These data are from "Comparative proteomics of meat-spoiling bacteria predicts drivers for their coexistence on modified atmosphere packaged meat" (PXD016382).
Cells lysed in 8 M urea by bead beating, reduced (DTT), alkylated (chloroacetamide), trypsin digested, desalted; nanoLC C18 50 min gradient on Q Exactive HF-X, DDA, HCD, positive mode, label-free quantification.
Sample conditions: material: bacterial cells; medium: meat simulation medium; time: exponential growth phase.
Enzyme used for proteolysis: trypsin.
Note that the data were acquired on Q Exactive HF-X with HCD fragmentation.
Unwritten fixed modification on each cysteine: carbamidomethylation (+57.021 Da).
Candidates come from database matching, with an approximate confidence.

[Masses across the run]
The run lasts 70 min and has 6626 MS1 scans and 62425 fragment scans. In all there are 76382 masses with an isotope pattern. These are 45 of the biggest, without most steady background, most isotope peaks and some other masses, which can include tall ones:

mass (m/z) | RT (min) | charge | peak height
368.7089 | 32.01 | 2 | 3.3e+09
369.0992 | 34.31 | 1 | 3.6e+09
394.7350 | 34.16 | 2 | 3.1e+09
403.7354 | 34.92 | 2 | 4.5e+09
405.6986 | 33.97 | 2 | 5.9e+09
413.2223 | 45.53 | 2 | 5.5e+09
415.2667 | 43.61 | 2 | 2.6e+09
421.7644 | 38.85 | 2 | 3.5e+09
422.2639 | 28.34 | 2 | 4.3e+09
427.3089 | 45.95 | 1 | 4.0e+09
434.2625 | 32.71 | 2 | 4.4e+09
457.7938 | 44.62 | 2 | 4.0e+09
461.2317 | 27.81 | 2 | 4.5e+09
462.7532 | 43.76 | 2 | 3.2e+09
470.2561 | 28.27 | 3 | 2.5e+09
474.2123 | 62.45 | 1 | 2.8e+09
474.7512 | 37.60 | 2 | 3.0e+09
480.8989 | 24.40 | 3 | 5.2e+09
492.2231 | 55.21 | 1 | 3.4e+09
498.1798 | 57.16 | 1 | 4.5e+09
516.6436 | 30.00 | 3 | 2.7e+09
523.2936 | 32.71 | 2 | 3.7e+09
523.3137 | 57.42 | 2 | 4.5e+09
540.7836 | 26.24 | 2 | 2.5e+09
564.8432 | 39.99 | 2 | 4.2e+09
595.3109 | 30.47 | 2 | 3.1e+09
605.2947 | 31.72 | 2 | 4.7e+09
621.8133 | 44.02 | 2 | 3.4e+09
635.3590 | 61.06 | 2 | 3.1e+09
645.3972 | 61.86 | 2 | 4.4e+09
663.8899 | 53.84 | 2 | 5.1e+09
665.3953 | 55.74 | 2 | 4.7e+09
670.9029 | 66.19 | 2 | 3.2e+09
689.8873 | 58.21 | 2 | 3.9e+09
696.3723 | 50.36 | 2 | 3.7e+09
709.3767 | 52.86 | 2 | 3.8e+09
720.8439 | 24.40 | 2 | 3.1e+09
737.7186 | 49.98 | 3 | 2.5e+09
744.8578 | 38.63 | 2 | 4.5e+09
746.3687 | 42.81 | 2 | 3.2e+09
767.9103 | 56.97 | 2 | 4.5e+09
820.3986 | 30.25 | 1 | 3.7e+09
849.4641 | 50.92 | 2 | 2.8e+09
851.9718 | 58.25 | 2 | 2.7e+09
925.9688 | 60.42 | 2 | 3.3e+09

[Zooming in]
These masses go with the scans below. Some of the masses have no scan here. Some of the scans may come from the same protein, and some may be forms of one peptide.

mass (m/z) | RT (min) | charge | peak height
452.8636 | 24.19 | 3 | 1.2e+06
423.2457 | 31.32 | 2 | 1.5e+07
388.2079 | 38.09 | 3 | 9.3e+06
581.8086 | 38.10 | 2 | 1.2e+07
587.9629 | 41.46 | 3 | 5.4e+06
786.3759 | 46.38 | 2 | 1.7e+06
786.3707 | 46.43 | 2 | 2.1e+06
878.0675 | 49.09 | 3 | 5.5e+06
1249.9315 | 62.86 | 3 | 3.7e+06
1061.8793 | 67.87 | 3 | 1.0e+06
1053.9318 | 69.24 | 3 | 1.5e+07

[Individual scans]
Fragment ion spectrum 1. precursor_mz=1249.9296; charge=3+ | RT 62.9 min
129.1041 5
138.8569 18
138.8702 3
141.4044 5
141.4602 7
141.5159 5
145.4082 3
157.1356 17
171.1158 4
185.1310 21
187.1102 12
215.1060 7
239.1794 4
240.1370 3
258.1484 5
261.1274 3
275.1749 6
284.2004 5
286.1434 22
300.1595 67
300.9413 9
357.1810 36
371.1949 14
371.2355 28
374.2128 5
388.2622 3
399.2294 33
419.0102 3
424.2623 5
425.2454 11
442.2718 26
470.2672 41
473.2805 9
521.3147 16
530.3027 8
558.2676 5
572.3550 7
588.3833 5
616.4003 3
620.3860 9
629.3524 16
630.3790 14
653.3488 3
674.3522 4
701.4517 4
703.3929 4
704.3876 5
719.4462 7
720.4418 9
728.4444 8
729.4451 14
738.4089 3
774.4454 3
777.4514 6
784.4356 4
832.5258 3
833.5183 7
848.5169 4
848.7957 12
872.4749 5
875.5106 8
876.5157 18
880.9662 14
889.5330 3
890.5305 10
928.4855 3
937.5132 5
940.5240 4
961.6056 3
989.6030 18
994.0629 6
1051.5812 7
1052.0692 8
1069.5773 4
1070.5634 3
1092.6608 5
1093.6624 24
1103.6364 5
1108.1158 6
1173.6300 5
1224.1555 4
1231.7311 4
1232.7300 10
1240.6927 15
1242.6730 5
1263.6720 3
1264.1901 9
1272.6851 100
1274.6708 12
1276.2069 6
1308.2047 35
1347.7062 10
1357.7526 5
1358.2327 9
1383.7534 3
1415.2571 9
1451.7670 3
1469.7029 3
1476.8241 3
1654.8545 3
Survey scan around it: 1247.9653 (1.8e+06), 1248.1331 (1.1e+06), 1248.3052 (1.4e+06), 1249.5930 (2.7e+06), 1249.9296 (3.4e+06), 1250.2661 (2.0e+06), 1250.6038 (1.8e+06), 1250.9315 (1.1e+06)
What each peak is: none made
Peptide: not identified

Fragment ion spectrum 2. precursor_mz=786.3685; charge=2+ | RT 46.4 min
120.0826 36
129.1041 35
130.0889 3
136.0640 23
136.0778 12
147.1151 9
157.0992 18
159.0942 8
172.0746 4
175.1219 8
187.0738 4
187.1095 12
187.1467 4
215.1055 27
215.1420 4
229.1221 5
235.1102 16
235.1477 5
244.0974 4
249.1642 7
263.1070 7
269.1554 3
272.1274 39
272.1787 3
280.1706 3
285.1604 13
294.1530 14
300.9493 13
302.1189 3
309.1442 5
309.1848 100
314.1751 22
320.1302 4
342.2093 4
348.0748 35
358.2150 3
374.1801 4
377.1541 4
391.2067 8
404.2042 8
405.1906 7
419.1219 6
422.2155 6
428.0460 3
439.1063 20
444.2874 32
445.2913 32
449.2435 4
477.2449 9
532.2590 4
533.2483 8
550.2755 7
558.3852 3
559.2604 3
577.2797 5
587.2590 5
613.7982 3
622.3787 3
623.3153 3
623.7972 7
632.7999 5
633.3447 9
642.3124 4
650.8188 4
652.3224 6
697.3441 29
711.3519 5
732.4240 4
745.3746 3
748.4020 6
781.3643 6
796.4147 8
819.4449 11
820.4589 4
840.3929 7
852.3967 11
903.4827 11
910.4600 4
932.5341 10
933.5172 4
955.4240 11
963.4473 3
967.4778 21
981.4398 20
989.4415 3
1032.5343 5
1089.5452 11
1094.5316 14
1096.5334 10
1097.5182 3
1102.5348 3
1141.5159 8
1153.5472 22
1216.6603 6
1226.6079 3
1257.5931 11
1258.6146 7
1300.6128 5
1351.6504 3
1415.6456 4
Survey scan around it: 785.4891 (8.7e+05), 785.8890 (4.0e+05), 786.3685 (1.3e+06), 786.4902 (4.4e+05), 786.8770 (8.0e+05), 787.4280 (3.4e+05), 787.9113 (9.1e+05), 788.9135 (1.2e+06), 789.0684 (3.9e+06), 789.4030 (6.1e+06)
What each peak is: 120.0826 -> imm F; 129.1041 -> a2; 130.0889 -> y1-NH3; 147.1151 -> y1; 157.0992 -> b2; 244.0974 -> int. GEG; 272.1274 -> b3; 294.1530 -> y2; 320.1302 -> int. DFG; 358.2150 -> y3-CH4SO; 404.2042 -> y3-H2O; 405.1906 -> y3-NH3; 422.2155 -> y3; 532.2590 -> y4-H2O; 533.2483 -> y4-NH3; 550.2755 -> y4; 577.2797 -> y10²⁺; 587.2590 -> b6-H2O; 633.3447 -> y5-CH4SO; 650.8188 -> y11²⁺; 697.3441 -> y5; 796.4147 -> y6; 903.4827 -> y8-CH4SO; 910.4600 -> y7; 967.4778 -> y8; 1089.5452 -> y10-CH4SO; 1096.5334 -> y9; 1153.5472 -> y10; 1300.6128 -> y11; 1351.6504 -> y12-CH4SO; 1415.6456 -> y12
Peptide: GVDFGEGNVFQQM(+15.99)K, 0.90
From: Energy-coupling factor transporter transmembrane protein EcfT (ecfT, A0AAW9JV14)

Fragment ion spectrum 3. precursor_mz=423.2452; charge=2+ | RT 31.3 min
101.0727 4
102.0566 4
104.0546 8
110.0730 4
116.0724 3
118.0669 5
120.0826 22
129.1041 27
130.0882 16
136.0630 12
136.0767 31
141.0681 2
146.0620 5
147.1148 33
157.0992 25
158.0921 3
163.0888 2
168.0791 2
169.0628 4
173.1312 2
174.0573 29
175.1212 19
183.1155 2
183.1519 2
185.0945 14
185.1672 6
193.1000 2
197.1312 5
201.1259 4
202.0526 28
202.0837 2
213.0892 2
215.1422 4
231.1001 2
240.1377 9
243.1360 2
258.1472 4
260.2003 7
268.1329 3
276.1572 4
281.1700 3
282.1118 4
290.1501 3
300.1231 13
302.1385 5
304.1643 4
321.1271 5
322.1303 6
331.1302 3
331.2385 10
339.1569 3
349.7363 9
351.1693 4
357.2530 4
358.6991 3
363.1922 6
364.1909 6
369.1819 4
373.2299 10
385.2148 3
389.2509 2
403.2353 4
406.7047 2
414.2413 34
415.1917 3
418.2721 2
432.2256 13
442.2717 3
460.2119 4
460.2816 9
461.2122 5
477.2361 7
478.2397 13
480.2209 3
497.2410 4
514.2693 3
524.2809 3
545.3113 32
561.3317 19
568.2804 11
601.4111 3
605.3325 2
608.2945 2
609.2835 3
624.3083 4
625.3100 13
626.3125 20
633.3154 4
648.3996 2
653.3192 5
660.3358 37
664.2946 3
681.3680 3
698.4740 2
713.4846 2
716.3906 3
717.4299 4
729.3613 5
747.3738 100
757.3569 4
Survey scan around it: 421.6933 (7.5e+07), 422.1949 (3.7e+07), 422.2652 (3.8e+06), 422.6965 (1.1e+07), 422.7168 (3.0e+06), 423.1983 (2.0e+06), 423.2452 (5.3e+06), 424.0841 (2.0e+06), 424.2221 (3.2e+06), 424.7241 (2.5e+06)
What each peak is: 101.0727 -> a1; 102.0566 -> imm E; 129.1041 -> y1-H2O; 130.0882 -> y1-NH3; 147.1148 -> y1; 158.0921 -> a2; 168.0791 -> b2-H2O; 169.0628 -> b2-NH3; 260.2003 -> y2; 268.1329 -> b3-NH3; 281.1700 -> y5²⁺; 331.2385 -> y3; 369.1819 -> b4-NH3; 414.2413 -> p-H2O²⁺; 442.2717 -> y4-H2O; 460.2816 -> y4; 497.2410 -> b5-H2O; 561.3317 -> y5; 568.2804 -> b6-H2O; 681.3680 -> b7-H2O; 717.4299 -> y7
Peptide: QGVTEALK, 0.95
From: Endonuclease MutS2 (mutS2, A0AAW9JPK1)

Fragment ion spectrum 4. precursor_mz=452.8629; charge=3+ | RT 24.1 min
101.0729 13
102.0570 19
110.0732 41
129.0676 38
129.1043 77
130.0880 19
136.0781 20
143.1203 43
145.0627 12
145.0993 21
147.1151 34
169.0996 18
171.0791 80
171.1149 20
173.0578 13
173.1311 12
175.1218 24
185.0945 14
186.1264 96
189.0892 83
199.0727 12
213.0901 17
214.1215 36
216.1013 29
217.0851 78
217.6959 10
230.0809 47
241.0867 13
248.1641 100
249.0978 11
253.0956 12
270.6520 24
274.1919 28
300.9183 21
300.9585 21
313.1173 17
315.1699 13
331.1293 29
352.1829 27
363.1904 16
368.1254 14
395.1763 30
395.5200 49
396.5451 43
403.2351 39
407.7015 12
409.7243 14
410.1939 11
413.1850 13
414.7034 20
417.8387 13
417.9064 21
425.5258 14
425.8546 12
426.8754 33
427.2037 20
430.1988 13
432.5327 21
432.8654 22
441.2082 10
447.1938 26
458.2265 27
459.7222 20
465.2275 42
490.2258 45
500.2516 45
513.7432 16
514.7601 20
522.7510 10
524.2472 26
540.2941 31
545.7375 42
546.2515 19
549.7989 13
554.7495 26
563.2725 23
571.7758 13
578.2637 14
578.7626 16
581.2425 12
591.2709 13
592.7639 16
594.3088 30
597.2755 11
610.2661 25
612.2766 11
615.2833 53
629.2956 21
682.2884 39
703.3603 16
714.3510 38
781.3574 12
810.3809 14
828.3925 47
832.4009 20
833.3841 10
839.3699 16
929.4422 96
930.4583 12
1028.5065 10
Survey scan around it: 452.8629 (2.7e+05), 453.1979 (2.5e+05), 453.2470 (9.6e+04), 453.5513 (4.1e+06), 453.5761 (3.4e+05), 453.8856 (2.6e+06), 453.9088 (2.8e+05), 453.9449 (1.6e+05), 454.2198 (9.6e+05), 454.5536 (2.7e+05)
What each peak is: 102.0570 -> imm E; 110.0732 -> imm H; 136.0781 -> imm Y; 175.1218 -> y1; 185.0945 -> b2-CH4SO; 249.0978 -> b2; 270.6520 -> y4²⁺; 274.1919 -> y2; 352.1829 -> y5²⁺; 403.2351 -> y3; 407.7015 -> y6-H2O²⁺; 447.1938 -> p-NH3³⁺; 458.2265 -> y7-CH4SO²⁺; 490.2258 -> y7²⁺; 522.7510 -> y8-CH4SO²⁺; 540.2941 -> y4; 545.7375 -> y8-H2O²⁺; 554.7495 -> y8²⁺; 703.3603 -> y5; 832.4009 -> y6
Peptide: M(+15.99)TEM(+15.99)EYHEVR, 0.90
From: Endonuclease MutS2 (mutS2, A0AAW9JPK1)

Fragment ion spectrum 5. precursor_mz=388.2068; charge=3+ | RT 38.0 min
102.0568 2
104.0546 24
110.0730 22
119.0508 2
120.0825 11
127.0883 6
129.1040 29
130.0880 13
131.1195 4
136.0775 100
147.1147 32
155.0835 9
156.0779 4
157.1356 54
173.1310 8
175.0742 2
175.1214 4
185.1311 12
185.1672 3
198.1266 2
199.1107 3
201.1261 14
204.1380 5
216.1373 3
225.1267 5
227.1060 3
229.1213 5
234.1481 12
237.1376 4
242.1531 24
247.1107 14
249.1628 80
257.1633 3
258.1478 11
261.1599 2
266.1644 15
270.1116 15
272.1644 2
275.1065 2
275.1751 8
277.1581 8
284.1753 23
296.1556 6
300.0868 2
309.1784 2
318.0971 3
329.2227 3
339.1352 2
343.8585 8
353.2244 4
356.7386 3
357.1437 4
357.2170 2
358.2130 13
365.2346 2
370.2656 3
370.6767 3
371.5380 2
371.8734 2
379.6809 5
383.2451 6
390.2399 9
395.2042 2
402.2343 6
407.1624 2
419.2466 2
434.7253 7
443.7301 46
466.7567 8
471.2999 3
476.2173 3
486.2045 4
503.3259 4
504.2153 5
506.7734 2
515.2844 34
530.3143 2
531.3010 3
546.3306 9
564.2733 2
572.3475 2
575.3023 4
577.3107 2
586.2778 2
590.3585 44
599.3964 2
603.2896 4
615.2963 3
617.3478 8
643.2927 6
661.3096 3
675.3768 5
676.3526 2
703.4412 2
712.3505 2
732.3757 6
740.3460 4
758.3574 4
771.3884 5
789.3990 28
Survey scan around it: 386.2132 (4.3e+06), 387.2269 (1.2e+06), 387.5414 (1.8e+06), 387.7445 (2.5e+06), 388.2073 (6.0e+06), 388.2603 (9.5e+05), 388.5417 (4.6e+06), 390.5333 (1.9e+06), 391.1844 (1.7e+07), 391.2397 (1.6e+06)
What each peak is: 110.0730 -> imm H; 120.0825 -> imm F; 127.0883 -> int. PG-CO; 129.1040 -> y1-H2O; 130.0880 -> y1-NH3; 136.0775 -> imm Y; 147.1147 -> y1; 155.0835 -> int. PG; 237.1376 -> int. VH; 249.1628 -> a2; 266.1644 -> y2-H2O; 270.1116 -> int. PGD; 277.1581 -> b2; 284.1753 -> y2; 296.1556 -> y8³⁺; 309.1784 -> y5²⁺; 357.1437 -> int. PGDS; 365.2346 -> y3-H2O; 383.2451 -> y3; 395.2042 -> y7²⁺; 407.1624 -> int. GDSF; 434.7253 -> y8-H2O²⁺; 443.7301 -> y8²⁺; 504.2153 -> int. PGDSF; 530.3143 -> y4; 603.2896 -> int. PGDSFV; 617.3478 -> y5; 732.3757 -> y6; 771.3884 -> y7-H2O; 789.3990 -> y7
Peptide: YIPGDSFVHK, 0.99
From: Energy-coupling factor transporter transmembrane protein EcfT (ecfT, A0AAW9JV14)
Further peaks fit a co-eluting peptide: AISLGVSK (2+), giving 185.1311 -> b2; 234.1481 -> y2; 272.1644 -> b3; 390.2399 -> y4; 503.3259 -> y5; 590.3585 -> y6; 703.4412 -> y7

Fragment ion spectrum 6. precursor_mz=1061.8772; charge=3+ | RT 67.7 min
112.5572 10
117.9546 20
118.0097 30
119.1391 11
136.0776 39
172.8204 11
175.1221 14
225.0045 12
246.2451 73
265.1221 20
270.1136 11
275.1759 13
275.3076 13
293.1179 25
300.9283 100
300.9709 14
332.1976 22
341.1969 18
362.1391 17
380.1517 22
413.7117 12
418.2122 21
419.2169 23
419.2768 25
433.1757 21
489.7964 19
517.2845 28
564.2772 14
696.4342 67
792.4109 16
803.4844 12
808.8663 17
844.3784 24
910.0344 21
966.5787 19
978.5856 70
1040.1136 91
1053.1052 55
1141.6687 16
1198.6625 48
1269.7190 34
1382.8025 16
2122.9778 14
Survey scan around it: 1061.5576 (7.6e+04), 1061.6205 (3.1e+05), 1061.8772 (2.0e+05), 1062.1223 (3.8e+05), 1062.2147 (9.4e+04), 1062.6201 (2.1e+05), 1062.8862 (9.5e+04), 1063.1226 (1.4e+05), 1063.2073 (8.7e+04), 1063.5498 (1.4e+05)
What each peak is: 136.0776 -> imm Y; 265.1221 -> a2; 293.1179 -> b2; 341.1969 -> y3; 362.1391 -> b3-H2O; 380.1517 -> b3; 433.1757 -> b4-H2O; 489.7964 -> y9²⁺; 564.2772 -> b5; 978.5856 -> y9; 1141.6687 -> y10; 1198.6625 -> y11; 1269.7190 -> y12; 1382.8025 -> y13
Peptide: YESALSEMDQYLDAALLAGYPQVTIVHGK via the M+1 peak, 0.90
From: Endonuclease MutS2 (mutS2, A0AAW9JPK1)

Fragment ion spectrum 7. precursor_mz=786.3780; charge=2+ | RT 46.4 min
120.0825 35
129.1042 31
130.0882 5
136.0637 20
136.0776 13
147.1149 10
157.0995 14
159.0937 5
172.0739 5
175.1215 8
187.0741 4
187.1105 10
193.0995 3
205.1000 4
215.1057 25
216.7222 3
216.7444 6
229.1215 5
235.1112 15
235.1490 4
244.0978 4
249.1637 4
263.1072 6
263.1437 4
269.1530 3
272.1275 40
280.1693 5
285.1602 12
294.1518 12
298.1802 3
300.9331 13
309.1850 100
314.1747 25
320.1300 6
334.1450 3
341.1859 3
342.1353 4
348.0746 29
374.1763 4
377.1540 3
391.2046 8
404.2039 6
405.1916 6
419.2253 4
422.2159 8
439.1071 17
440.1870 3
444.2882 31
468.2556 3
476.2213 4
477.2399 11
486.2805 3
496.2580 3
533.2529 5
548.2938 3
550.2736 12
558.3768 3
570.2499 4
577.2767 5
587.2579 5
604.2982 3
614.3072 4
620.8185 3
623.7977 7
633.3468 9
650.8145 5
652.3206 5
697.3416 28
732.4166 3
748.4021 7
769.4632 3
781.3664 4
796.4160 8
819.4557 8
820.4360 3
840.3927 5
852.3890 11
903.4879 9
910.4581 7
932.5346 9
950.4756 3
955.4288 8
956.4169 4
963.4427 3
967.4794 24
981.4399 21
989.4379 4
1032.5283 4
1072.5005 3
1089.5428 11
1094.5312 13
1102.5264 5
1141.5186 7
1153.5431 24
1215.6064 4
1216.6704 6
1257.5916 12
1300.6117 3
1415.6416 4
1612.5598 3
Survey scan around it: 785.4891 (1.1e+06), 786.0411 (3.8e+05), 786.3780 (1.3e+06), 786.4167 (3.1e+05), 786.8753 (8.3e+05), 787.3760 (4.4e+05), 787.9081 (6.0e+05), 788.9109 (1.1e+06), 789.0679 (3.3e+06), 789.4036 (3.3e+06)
Same precursor as scan 2 and at about the same time. The peaks in common include scan 2's y6, y7, y8, y10, y10²⁺, y11, y11²⁺ and y12.
What each peak is: 120.0825 -> imm F; 129.1042 -> a2; 130.0882 -> y1-NH3; 147.1149 -> y1; 157.0995 -> b2; 244.0978 -> int. GEG; 272.1275 -> b3; 294.1518 -> y2; 320.1300 -> int. DFG; 334.1450 -> int. FGE; 404.2039 -> y3-H2O; 422.2159 -> y3; 476.2213 -> b5; 550.2736 -> y4; 577.2767 -> y10²⁺; 587.2579 -> b6-H2O; 633.3468 -> y5-CH4SO; 650.8145 -> y11²⁺; 697.3416 -> y5; 732.4166 -> y6-CH4SO; 796.4160 -> y6; 910.4581 -> y7; 967.4794 -> y8; 1032.5283 -> y9-CH4SO; 1089.5428 -> y10-CH4SO; 1153.5431 -> y10; 1300.6117 -> y11; 1415.6416 -> y12
Peptide: GVDFGEGNVFQQM(+15.99)K, 0.90
From: Energy-coupling factor transporter transmembrane protein EcfT (ecfT, A0AAW9JV14)

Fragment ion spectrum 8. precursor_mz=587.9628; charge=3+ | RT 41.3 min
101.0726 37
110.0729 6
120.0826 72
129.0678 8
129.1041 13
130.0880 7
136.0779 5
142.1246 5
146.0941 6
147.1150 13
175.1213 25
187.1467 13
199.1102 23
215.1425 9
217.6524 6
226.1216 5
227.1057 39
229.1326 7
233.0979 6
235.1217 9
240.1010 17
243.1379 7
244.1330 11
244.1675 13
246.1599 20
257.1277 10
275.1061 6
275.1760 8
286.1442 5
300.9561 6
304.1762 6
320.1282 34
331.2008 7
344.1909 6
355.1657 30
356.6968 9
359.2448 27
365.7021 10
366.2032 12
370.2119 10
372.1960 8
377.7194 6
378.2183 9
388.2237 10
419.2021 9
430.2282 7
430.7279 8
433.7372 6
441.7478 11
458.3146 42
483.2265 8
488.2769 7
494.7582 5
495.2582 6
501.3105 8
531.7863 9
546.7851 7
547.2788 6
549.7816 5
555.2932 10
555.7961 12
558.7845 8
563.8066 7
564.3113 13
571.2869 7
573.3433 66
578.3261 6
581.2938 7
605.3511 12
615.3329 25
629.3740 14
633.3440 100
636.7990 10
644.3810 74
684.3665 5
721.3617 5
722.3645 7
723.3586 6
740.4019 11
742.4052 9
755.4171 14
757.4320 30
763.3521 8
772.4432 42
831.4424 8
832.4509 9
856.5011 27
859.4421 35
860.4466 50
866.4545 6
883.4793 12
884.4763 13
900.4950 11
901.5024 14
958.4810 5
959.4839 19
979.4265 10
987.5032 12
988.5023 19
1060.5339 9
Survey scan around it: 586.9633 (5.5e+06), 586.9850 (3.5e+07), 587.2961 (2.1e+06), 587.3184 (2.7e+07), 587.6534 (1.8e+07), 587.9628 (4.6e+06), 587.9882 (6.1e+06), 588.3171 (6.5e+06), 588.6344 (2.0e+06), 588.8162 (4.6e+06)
What each peak is: 101.0726 -> imm Q; 129.1041 -> y1-H2O; 130.0880 -> y1-NH3; 147.1150 -> y1; 286.1442 -> b5²⁺; 571.2869 -> b5; 684.3665 -> b6; 763.3521 -> y7; 979.4265 -> y9
Peptide: EKANQIVSEAEEEASK, 0.90
From: Endonuclease MutS2 (mutS2, A0AAW9JPK1)
Further peaks fit a co-eluting peptide: FRDLTPEQQADVIAR (3+), giving 175.1213 -> y1; 246.1599 -> y2; 304.1762 -> b2; 359.2448 -> y3; 458.3146 -> y4; 644.3810 -> y6; 900.4950 -> y8

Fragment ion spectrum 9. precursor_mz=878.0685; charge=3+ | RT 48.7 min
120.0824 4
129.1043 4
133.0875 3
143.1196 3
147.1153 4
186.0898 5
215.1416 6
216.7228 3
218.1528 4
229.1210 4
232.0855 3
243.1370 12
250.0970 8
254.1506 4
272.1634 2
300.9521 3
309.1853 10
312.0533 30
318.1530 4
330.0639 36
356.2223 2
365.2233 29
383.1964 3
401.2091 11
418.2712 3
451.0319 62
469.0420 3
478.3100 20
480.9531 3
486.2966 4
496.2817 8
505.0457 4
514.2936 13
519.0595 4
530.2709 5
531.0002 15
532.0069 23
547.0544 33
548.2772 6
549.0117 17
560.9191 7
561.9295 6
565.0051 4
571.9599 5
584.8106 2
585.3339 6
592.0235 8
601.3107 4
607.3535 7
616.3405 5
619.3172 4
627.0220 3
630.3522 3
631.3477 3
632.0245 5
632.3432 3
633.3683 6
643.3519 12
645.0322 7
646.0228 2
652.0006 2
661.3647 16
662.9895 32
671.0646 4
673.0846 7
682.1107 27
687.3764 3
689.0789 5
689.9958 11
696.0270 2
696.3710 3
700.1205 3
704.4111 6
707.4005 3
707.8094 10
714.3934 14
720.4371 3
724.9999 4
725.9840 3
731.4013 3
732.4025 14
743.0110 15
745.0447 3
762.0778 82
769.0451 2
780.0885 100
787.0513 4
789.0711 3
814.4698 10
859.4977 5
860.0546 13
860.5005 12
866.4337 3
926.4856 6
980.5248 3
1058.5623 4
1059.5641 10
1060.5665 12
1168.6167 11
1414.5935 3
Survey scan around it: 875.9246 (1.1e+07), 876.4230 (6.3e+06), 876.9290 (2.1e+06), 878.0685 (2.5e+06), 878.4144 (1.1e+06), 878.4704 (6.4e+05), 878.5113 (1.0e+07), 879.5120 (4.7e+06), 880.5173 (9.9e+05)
What each peak is: none made
Peptide: no confident match

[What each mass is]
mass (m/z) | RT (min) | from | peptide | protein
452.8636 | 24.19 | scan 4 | M(+15.99)TEM(+15.99)EYHEVR | mutS2
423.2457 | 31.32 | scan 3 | QGVTEALK | mutS2
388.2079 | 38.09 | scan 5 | YIPGDSFVHK | ecfT
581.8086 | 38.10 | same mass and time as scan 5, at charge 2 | YIPGDSFVHK | ecfT
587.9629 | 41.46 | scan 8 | EKANQIVSEAEEEASK | mutS2
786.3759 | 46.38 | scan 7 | GVDFGEGNVFQQM(+15.99)K | ecfT
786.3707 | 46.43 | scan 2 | GVDFGEGNVFQQM(+15.99)K | ecfT
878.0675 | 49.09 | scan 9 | unlabelled | -
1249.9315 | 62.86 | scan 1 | unlabelled | -
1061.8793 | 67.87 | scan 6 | YESALSEMDQYLDAALLAGYPQVTIVHGK via the M+1 peak | mutS2
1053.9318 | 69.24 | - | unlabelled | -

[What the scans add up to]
- Scans 2, 5 and 7: 2 peptides of Energy-coupling factor transporter transmembrane protein EcfT (ecfT, A0AAW9JV14). These scans cover residues 10-19 and 186-199 of its 265 residues.
- Scans 3, 4, 6 and 8: 4 peptides of Endonuclease MutS2 (mutS2, A0AAW9JPK1). These scans cover residues 531-540, 573-588, 720-748 and 755-762 of its 788 residues.